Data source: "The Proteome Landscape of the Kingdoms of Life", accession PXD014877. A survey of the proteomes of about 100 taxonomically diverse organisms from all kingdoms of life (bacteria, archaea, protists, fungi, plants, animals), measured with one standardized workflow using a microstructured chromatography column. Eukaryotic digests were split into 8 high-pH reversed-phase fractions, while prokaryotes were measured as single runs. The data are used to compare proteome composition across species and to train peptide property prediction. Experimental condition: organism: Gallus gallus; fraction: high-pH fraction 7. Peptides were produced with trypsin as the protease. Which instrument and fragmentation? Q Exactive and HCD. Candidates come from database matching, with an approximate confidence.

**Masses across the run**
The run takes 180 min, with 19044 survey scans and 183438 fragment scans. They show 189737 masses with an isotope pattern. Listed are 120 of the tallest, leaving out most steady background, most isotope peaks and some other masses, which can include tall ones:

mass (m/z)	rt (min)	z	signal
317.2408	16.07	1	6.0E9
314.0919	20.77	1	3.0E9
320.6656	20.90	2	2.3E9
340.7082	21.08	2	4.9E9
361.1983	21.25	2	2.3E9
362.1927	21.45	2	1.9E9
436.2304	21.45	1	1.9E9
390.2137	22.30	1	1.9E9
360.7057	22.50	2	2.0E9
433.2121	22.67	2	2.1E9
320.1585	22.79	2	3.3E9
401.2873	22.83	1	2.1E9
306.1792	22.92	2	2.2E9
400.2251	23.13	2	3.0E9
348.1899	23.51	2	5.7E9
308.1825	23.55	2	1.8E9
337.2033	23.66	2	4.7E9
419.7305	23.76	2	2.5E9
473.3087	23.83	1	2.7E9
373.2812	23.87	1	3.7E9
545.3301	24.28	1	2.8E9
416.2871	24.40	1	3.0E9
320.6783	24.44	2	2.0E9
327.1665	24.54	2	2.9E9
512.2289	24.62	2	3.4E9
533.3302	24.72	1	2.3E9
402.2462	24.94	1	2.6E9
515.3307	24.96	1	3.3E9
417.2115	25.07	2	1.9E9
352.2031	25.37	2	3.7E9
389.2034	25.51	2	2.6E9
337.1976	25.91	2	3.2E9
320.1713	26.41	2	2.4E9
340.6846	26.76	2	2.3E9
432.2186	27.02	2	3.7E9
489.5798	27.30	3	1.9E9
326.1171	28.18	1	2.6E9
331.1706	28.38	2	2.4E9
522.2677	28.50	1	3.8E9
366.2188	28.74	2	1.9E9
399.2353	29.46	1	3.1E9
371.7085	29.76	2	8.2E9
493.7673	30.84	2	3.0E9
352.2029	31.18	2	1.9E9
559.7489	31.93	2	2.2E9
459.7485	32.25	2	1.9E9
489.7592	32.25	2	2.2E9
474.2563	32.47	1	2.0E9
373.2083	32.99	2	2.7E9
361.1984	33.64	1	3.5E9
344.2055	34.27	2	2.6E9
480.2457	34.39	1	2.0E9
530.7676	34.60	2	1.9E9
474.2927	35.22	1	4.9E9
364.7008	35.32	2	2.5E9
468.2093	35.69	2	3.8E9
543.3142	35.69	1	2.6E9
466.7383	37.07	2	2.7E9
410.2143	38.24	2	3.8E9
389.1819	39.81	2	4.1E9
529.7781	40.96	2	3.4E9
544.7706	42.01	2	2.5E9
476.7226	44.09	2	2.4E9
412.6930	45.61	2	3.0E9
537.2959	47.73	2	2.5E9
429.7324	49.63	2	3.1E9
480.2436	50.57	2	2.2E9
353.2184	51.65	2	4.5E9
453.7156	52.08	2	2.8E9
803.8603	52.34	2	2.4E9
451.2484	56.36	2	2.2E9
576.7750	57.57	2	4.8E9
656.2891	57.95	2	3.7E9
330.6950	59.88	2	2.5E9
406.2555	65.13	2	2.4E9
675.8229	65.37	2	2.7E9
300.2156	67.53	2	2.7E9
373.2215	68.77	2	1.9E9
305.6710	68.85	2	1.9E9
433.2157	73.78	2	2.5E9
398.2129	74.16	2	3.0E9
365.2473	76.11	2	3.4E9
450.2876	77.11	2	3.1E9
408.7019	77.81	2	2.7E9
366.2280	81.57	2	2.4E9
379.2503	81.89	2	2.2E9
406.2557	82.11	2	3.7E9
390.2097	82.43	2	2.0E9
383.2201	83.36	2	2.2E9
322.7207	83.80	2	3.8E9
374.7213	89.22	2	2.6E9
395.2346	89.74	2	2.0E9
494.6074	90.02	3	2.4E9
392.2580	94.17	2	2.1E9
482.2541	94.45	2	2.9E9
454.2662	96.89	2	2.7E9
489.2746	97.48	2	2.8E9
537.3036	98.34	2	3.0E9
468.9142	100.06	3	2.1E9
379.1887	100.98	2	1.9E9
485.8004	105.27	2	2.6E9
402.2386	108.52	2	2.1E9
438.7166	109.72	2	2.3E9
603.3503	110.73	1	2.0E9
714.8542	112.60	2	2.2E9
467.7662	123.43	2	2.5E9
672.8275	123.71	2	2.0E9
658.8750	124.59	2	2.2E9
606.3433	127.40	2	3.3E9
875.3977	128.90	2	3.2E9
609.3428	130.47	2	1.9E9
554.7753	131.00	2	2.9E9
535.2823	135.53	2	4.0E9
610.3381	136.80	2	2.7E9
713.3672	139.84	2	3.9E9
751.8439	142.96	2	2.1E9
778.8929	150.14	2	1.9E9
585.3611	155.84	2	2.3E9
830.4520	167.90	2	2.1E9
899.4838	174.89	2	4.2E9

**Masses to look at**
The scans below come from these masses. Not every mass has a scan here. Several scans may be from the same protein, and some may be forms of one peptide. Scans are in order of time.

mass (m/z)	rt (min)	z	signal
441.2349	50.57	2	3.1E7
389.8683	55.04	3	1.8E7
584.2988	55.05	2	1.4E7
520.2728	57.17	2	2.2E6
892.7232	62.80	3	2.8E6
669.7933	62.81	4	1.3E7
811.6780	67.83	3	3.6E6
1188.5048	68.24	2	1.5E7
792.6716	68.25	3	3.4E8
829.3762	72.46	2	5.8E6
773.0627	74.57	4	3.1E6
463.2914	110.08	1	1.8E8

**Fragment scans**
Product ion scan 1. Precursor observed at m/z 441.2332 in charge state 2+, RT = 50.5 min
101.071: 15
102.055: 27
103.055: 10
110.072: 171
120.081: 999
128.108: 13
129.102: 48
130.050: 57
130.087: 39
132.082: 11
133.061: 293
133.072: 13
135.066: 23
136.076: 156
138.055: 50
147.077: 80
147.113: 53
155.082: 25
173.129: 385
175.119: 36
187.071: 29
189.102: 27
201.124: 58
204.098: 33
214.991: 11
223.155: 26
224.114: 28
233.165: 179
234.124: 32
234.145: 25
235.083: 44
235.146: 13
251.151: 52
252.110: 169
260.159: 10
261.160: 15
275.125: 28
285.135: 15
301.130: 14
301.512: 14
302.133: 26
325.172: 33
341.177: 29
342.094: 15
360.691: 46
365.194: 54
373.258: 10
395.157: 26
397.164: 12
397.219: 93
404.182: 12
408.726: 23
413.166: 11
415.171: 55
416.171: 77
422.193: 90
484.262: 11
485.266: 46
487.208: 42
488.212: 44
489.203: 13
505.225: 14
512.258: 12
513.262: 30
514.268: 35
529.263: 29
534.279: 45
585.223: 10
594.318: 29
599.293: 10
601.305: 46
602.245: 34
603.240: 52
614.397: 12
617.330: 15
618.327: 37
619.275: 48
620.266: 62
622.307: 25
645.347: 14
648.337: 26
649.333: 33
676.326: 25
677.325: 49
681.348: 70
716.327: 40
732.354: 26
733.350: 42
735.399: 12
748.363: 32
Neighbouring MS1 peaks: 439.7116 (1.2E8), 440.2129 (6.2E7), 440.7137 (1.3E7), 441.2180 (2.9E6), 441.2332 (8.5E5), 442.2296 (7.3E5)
Best candidate: SIFHHIQ
Confidence in the match: weak, 45%
Not ruled out: none
Source protein: Thyroid hormone receptor associated protein 3 (THRAP3, F1NY54), if the peptide is right
Labelled peaks:
101.071	imm Q
110.072	imm H
120.081	imm F
130.050	y1-NH3
147.077	y1
173.129	a2
201.124	b2
223.155	int(HI-CO)
233.165	int(IF-CO)
234.124	b4-H2O^2
251.151	int(HI)
260.159	y2
261.160	int(IF)
275.125	int(HH)
285.135	int(FH)
341.177	y5^2
397.219	y3
422.193	int(FHH)
534.279	y4
594.318	a5
622.307	b5
681.348	y5
735.399	b6

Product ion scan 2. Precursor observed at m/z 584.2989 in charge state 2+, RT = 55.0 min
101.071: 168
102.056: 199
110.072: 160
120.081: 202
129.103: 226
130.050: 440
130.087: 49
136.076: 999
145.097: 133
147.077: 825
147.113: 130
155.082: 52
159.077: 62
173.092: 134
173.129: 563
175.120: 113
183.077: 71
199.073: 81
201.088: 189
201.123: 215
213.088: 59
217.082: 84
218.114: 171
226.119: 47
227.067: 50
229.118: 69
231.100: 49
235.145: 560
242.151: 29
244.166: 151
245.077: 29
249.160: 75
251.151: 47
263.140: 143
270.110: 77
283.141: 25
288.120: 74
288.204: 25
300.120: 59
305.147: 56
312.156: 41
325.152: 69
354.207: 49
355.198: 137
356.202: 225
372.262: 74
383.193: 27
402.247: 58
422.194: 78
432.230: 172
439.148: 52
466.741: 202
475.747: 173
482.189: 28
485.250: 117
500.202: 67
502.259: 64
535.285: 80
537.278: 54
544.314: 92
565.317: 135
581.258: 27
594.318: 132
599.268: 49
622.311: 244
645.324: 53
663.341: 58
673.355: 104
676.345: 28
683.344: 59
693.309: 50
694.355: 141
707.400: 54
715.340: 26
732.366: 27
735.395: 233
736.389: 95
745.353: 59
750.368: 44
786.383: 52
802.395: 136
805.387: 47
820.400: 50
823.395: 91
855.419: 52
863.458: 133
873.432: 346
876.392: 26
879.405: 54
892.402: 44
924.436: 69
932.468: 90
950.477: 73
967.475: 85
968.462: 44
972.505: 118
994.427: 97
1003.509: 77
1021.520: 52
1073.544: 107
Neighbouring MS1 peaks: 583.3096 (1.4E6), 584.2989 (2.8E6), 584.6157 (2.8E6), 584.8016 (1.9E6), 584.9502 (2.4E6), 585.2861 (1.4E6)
Best candidate: SIFHHIQSAQ
Confidence in the match: very strong, 99%
Not ruled out: none
Source protein: Thyroid hormone receptor associated protein 3 (THRAP3, F1NY54)
Labelled peaks:
101.071	imm Q
110.072	imm H
120.081	imm F
130.050	y1-NH3
147.077	y1
173.129	a2
201.088	y2-NH3
201.123	b2
218.114	y2
288.120	y3-NH3
305.147	y3
422.194	int(FHH)
432.230	b7^2
466.741	b8-H2O^2
475.747	b8^2
485.250	b4
502.259	b9-H2O^2
594.318	a5
622.311	b5
683.344	y6
707.400	a6
735.395	b6
802.395	y7-H2O
820.400	y7
863.458	b7
932.468	b8-H2O
950.477	b8
967.475	y8
1003.509	b9-H2O
1021.520	b9

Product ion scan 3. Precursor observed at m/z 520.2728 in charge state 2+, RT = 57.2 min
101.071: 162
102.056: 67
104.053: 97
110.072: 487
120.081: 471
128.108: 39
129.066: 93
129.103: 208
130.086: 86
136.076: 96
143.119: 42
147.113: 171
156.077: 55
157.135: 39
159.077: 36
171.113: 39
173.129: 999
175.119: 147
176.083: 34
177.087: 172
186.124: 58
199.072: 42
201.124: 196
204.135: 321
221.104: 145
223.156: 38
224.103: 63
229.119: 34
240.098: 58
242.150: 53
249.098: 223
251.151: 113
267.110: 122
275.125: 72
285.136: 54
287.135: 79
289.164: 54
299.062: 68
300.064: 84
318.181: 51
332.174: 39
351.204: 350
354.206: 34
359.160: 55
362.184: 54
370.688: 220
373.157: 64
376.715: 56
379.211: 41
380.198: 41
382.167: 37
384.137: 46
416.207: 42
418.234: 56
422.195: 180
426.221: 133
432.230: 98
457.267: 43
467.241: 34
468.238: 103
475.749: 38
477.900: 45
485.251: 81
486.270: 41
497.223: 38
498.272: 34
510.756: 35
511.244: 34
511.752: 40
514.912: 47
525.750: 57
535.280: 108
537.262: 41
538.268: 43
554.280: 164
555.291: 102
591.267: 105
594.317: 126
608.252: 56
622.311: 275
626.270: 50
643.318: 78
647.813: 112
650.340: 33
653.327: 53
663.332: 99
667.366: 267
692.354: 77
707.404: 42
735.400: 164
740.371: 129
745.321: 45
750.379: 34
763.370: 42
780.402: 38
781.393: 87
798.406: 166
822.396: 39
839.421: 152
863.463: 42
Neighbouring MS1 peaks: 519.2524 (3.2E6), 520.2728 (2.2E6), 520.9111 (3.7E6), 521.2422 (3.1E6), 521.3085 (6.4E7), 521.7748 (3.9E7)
Relative to scan 2, this peptide measures about 128.05 Da lighter. The peaks in common include scan 2's b2, b4, b5, b6, b7, b7^2 and b8^2. Moved by the same mass: that scan's y6 to 555.291 (y5 here), y7 to 692.354 (y6 here), y8 to 839.421 (y7 here).
Best candidate: SIFHHIQSA
Confidence in the match: strong, 90%
Not ruled out: none
Source protein: Thyroid hormone receptor associated protein 3 (THRAP3, F1NY54)
Labelled peaks:
101.071	imm Q
110.072	imm H
120.081	imm F
159.077	y2-H2O
173.129	a2
177.087	y2
201.124	b2
287.135	y3-H2O
379.211	int(HIQ)
418.234	y4
422.195	int(FHH)
432.230	b7^2
467.241	b4-H2O
468.238	y8-NH3^2
475.749	b8^2
485.251	b4
511.752	precursor-NH3^2
535.280	int(IFHH)
538.268	y5-NH3
555.291	y5
594.317	a5
622.311	b5
692.354	y6
707.404	a6
735.400	b6
822.396	y7-NH3
839.421	y7
863.463	b7

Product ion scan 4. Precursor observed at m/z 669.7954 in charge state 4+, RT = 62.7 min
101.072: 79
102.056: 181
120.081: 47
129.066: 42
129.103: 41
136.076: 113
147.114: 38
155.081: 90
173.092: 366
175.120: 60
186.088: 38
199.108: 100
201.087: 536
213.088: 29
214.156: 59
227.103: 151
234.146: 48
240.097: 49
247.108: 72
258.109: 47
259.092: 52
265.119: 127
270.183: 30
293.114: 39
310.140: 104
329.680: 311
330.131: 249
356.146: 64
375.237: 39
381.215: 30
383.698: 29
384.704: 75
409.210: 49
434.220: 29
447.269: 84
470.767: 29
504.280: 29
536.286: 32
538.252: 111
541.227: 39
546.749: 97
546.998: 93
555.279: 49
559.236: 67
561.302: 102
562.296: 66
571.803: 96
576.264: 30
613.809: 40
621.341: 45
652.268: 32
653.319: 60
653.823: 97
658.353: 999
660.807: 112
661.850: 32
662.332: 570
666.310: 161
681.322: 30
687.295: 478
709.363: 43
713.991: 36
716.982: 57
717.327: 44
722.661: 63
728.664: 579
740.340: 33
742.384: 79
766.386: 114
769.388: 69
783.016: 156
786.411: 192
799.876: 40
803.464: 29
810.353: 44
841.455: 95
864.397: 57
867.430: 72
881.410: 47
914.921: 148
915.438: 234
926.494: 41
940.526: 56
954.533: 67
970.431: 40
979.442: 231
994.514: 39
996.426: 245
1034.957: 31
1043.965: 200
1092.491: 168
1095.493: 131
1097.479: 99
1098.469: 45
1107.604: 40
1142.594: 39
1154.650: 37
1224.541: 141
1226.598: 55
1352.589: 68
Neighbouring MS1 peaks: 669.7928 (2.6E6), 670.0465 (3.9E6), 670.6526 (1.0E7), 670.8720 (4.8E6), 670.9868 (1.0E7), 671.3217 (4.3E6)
Best candidate: AEEYPEETEEREESTTGFDK[Carbamidomethyl]SR
Confidence in the match: moderate, 75%
Not ruled out: none
Source protein: Thyroid hormone receptor associated protein 3 (THRAP3, F1NY54), if the peptide is right
Labelled peaks:
102.056	imm E
120.081	imm F
136.076	imm Y
173.092	a2
175.120	y1
201.087	b2
330.131	b3
356.146	int(PEE)
383.698	y6^2
434.220	y7^2
447.269	y3
562.296	y4
709.363	y5
728.664	y18^3
766.386	y6
783.016	y19^3
799.876	y13^2
864.397	y14^2
867.430	y7
914.921	y15^2
970.431	y16-H2O^2
979.442	y16^2
1034.957	y17-H2O^2
1043.965	y17^2
1092.491	y18^2

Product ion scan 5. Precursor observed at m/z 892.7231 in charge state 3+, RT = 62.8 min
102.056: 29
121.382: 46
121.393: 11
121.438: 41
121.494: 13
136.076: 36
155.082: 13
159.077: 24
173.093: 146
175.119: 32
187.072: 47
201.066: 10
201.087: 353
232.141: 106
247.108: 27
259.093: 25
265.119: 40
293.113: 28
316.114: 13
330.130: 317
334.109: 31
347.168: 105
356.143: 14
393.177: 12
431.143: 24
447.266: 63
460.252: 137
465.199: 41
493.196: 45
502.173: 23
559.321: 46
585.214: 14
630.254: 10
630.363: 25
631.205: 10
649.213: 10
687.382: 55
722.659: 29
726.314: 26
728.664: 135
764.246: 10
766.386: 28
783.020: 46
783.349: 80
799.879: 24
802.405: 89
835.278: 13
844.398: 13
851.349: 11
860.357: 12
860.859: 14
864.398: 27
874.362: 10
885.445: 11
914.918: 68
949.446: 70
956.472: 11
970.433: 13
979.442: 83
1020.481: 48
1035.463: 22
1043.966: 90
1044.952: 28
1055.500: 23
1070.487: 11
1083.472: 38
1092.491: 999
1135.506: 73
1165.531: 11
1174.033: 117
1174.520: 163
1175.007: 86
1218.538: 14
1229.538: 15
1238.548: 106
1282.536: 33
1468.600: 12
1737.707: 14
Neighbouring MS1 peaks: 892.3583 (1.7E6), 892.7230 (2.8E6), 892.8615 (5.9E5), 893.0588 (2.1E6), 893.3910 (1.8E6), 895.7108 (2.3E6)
Best candidate: AEEYPEETEEREESTTGFDK[Carbamidomethyl]SR
Confidence in the match: moderate, 70%
Not ruled out: none
Source protein: Thyroid hormone receptor associated protein 3 (THRAP3, F1NY54), if the peptide is right
Labelled peaks:
102.056	imm E
136.076	imm Y
159.077	int(TG)
173.093	a2
175.119	y1
201.087	b2
259.093	int(EE)
265.119	int(EY-CO)
293.113	int(EY)
330.130	b3
356.143	int(PEE)
447.266	y3
465.199	a4
493.196	b4
766.386	y6
783.020	y19^3
783.349	y19^3 13C
799.879	y13^2
864.398	y14^2
914.918	y15^2
970.433	y16-H2O^2
979.442	y16^2
1035.463	y17-NH3^2
1043.966	y17^2
1055.500	y9
1083.472	y18-H2O^2
1092.491	y18^2
1174.033	y19^2
1229.538	y20-H2O^2
1238.548	y20^2

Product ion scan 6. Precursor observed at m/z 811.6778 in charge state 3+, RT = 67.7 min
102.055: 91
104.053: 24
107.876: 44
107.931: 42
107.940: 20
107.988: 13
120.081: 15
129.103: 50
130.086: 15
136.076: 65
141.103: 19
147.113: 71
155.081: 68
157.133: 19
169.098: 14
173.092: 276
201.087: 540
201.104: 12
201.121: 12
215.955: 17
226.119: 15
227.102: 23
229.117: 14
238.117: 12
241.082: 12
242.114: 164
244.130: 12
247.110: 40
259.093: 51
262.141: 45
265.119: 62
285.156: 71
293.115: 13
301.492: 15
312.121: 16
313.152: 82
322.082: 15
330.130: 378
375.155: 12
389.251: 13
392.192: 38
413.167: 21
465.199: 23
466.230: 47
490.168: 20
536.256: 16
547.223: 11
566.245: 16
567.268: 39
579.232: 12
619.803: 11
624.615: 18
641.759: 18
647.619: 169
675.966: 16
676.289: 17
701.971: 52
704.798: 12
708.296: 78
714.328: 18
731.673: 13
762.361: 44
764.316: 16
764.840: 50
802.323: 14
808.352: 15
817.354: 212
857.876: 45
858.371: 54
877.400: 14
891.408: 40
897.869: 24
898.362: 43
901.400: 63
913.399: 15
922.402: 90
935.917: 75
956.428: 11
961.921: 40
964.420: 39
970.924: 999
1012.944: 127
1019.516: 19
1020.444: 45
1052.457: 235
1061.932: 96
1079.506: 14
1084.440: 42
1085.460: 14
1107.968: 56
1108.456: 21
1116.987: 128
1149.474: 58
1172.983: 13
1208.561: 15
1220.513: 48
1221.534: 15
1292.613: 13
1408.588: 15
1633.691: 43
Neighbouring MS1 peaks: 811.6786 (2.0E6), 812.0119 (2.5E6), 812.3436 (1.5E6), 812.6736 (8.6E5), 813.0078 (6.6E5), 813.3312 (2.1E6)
Best candidate: AEEYPEE[Carbamidomethyl]TEEREESTTGFDK
Confidence in the match: moderate, 65%
Not ruled out: none
Source protein: Thyroid hormone receptor associated protein 3 (THRAP3, F1NY54), if the peptide is right
Labelled peaks:
102.055	imm E
120.081	imm F
129.103	y1-H2O
130.086	y1-NH3
136.076	imm Y
147.113	y1
173.092	a2
201.087	b2
227.102	int(PE)
241.082	int(EE-H2O)
244.130	y2-H2O
259.093	int(EE)
262.141	y2
265.119	int(EY-CO)
293.115	int(EY)
312.121	b3-H2O
330.130	b3
413.167	int(PEE[Carbamidomethyl])
466.230	y4
701.971	y17^3
714.328	y12^2
764.840	y13^2
857.876	y14^2
858.371	y14^2 13C
913.399	y15-H2O^2
922.402	y15^2
961.921	y16-H2O^2
970.924	y16^2
1052.457	y17^2
1107.968	y18-H2O^2
1108.456	y18-NH3^2
1116.987	y18^2
1172.983	y19-NH3^2

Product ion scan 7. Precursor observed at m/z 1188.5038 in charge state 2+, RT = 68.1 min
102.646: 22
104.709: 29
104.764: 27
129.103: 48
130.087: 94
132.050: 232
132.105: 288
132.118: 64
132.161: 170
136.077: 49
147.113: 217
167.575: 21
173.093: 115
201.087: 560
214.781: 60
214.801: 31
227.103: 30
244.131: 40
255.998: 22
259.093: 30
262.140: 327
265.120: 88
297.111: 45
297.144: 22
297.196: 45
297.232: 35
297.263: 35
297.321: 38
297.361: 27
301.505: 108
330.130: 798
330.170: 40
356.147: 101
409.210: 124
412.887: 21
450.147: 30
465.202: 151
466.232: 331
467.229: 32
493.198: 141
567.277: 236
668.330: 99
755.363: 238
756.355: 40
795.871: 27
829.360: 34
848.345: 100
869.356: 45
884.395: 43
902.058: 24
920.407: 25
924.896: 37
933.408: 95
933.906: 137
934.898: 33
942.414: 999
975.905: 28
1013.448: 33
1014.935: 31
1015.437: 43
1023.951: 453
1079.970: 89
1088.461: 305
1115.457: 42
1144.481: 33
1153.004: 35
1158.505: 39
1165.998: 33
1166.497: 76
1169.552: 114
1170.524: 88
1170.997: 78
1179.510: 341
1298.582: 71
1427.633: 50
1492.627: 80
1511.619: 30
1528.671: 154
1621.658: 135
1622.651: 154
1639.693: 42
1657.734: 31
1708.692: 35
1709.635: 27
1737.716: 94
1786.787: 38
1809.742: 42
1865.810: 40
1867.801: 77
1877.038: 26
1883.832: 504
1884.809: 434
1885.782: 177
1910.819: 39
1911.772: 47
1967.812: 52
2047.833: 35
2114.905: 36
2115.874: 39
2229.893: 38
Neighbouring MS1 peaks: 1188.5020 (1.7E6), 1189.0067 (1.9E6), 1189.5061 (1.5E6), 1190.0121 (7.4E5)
Best candidate: AEEYPEETEEREESTTGFDK
Confidence in the match: very strong, 99%
Not ruled out: none
Source protein: Thyroid hormone receptor associated protein 3 (THRAP3, F1NY54)
Labelled peaks:
129.103	y1-H2O
130.087	y1-NH3
136.077	imm Y
147.113	y1
173.093	a2
201.087	b2
227.103	int(PE)
244.131	y2-H2O
259.093	int(EE)
262.140	y2
330.130	b3
356.147	int(PEE)
409.210	y3
465.202	a4
466.232	y4
493.198	b4
567.277	y5
668.330	y6
755.363	y7
829.360	y14^2
848.345	b7
884.395	y8
933.408	y16-H2O^2
933.906	y16-NH3^2
942.414	y16^2
975.905	b17-NH3^2
1013.448	y9
1014.935	y17-H2O^2
1015.437	y17-NH3^2
1023.951	y17^2
1079.970	y18-NH3^2
1088.461	y18^2
1115.457	b19^2
1144.481	y19-NH3^2
1153.004	y19^2
1169.552	y10
1179.510	precursor-H2O^2
1298.582	y11
1427.633	y12
1492.627	b12
1528.671	y13
1621.658	b13
1622.651	b13 13C
1639.693	y14-H2O
1657.734	y14
1708.692	b14
1786.787	y15
1809.742	b15
1865.810	y16-H2O
1883.832	y16
1910.819	b16
1967.812	b17
2114.905	b18
2229.893	b19

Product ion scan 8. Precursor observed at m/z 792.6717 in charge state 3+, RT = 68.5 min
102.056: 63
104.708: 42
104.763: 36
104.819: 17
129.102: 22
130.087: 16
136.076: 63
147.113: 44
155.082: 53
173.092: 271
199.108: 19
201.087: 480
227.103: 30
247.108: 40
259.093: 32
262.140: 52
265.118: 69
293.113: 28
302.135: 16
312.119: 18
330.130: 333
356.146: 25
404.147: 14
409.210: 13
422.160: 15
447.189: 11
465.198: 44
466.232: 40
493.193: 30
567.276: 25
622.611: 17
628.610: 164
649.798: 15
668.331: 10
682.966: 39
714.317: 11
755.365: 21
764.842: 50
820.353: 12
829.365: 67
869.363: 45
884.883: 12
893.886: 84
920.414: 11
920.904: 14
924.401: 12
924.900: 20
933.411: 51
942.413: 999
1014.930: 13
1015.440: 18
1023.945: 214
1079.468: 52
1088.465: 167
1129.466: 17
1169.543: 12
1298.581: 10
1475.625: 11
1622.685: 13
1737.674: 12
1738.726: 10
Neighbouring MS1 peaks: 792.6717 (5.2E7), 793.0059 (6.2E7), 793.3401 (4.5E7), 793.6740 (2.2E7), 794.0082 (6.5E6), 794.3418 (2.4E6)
Same neutral mass as scan 7, at another charge and at about the same time. Shared peaks include that scan's y6, y7, y10, y11, y14^2, y16^2, y17^2 and y18^2.
Best candidate: AEEYPEETEEREESTTGFDK
Confidence in the match: very strong, 99%
Not ruled out: none
Source protein: Thyroid hormone receptor associated protein 3 (THRAP3, F1NY54)
Labelled peaks:
102.056	imm E
129.102	y1-H2O
130.087	y1-NH3
136.076	imm Y
147.113	y1
173.092	a2
199.108	int(PE-CO)
201.087	b2
227.103	int(PE)
259.093	int(EE)
262.140	y2
265.118	int(EY-CO)
293.113	int(EY)
302.135	a3
312.119	b3-H2O
330.130	b3
356.146	int(PEE)
404.147	int(EEY-H2O)
409.210	y3
422.160	int(EEY)
465.198	a4
466.232	y4
493.193	b4
567.276	y5
649.798	y11^2
668.331	y6
682.966	y17^3
714.317	y12^2
755.365	y7
764.842	y13^2
820.353	y14-H2O^2
829.365	y14^2
884.883	y15-H2O^2
893.886	y15^2
933.411	y16-H2O^2
942.413	y16^2
1014.930	y17-H2O^2
1015.440	y17-NH3^2
1023.945	y17^2
1079.468	y18-H2O^2
1088.465	y18^2
1169.543	y10
1298.581	y11

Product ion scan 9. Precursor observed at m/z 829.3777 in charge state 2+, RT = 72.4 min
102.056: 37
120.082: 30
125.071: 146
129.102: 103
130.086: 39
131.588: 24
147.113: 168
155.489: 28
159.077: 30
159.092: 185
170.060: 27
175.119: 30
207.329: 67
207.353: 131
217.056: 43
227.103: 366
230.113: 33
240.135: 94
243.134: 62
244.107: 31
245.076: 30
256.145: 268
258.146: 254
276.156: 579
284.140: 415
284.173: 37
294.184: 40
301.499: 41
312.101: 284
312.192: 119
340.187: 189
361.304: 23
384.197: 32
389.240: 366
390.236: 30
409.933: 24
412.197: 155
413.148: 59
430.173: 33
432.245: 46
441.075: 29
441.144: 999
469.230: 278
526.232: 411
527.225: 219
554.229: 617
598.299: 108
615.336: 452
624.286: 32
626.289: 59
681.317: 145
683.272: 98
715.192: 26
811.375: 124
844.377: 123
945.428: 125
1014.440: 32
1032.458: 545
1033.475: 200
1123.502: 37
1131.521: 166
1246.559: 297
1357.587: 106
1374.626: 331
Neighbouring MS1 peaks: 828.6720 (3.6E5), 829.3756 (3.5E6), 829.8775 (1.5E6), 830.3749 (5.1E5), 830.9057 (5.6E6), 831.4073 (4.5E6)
Best candidate: PWQDVSTYGSSSTSR
Confidence in the match: very strong, 99%
Not ruled out: none
Source protein: Thyroid hormone receptor associated protein 3 (THRAP3, F1NY54)
Labelled peaks:
159.092	imm W
175.119	y1
256.145	a2
284.140	b2
384.197	a3
412.197	b3
430.173	int(WQD)
527.225	b4
598.299	a5
624.286	y6
626.289	b5
681.317	y7
844.377	y8
945.428	y9
1014.440	y10-H2O
1032.458	y10
1131.521	y11
1246.559	y12
1357.587	y13-NH3
1374.626	y13

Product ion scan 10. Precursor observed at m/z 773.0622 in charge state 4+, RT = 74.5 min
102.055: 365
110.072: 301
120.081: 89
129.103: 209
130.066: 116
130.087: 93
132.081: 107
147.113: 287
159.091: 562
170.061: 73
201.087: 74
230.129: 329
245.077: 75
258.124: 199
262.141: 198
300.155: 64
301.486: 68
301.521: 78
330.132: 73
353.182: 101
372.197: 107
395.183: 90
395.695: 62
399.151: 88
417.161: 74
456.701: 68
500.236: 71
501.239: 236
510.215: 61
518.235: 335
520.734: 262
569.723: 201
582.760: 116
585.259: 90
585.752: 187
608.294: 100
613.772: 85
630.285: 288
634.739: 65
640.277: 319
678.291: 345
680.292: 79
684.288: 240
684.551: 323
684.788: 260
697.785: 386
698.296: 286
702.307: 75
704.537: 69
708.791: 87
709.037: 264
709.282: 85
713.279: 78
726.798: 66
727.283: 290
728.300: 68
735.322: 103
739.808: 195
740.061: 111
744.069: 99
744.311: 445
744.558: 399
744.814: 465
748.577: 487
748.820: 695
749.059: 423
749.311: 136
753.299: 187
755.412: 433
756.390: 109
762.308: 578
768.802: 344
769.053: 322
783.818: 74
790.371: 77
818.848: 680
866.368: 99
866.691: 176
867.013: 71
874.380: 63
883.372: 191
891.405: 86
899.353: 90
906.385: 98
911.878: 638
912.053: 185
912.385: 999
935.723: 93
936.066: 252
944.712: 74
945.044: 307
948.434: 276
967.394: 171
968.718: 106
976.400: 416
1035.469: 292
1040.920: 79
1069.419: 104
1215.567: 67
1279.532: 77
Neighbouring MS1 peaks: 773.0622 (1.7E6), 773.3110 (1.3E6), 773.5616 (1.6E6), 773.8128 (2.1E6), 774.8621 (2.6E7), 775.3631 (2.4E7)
Best candidate: WAHDKFS[Phospho]GEEGEIEDDESGTENREDK
Confidence in the match: strong, 95%
Not ruled out: none
Source protein: Thyroid hormone receptor associated protein 3 (THRAP3, F1NY54)
Labelled peaks:
102.055	imm E
110.072	imm H
120.081	imm F
129.103	y1-H2O
130.087	y1-NH3
147.113	y1
159.091	imm W
230.129	a2
245.077	int(ED)
258.124	b2
262.141	y2
300.155	int(GEI)
395.183	b3
395.695	y6^2
501.239	int(TENR)
510.215	b4
518.235	y9^2
520.734	b9-H3PO4^2
569.723	b9^2
582.760	y10^2
585.259	b10-H3PO4^2
613.772	b11-H3PO4^2
640.277	y11^2
678.291	b12-H3PO4^2
697.785	y12^2
713.279	y19^3
727.283	b12^2
748.577	precursor-H3PO4^4
753.299	y13-H2O^2
762.308	y13^2
768.802	precursor-NH3^4
769.053	precursor-NH3^4 13C
783.818	b13^2
790.371	y6
818.848	y14^2
874.380	y7-NH3
883.372	y15^2
891.405	y7
911.878	y16^2
912.385	y16^2 13C
944.712	y24^3
948.434	y8
967.394	y17-H2O^2
976.400	y17^2
1035.469	y9
1040.920	y18^2
1069.419	y19^2
1279.532	y11

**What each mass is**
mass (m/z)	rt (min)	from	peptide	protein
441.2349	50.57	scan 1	SIFHHIQ (only a guess)	THRAP3, if the peptide is right
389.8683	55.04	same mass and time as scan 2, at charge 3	SIFHHIQSAQ	THRAP3
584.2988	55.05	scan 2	SIFHHIQSAQ	THRAP3
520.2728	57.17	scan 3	SIFHHIQSA	THRAP3
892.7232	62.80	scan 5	AEEYPEETEEREESTTGFDK[Carbamidomethyl]SR (uncertain)	THRAP3, if the peptide is right
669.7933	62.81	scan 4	AEEYPEETEEREESTTGFDK[Carbamidomethyl]SR (uncertain)	THRAP3, if the peptide is right
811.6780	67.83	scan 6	AEEYPEE[Carbamidomethyl]TEEREESTTGFDK (uncertain)	THRAP3, if the peptide is right
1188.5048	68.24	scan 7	AEEYPEETEEREESTTGFDK	THRAP3
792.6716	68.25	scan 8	AEEYPEETEEREESTTGFDK	THRAP3
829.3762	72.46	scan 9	PWQDVSTYGSSSTSR	THRAP3
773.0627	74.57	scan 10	WAHDKFS[Phospho]GEEGEIEDDESGTENREDK	THRAP3
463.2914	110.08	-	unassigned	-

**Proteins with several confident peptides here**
- Scans 2, 3, 7, 8, 9 and 10: 5 peptides of Thyroid hormone receptor associated protein 3 (THRAP3, F1NY54). These scans cover residues 222-236, 621-630, 803-822 and 933-958 of its 966 residues. Scans 1, 4, 5 and 6 may belong here too.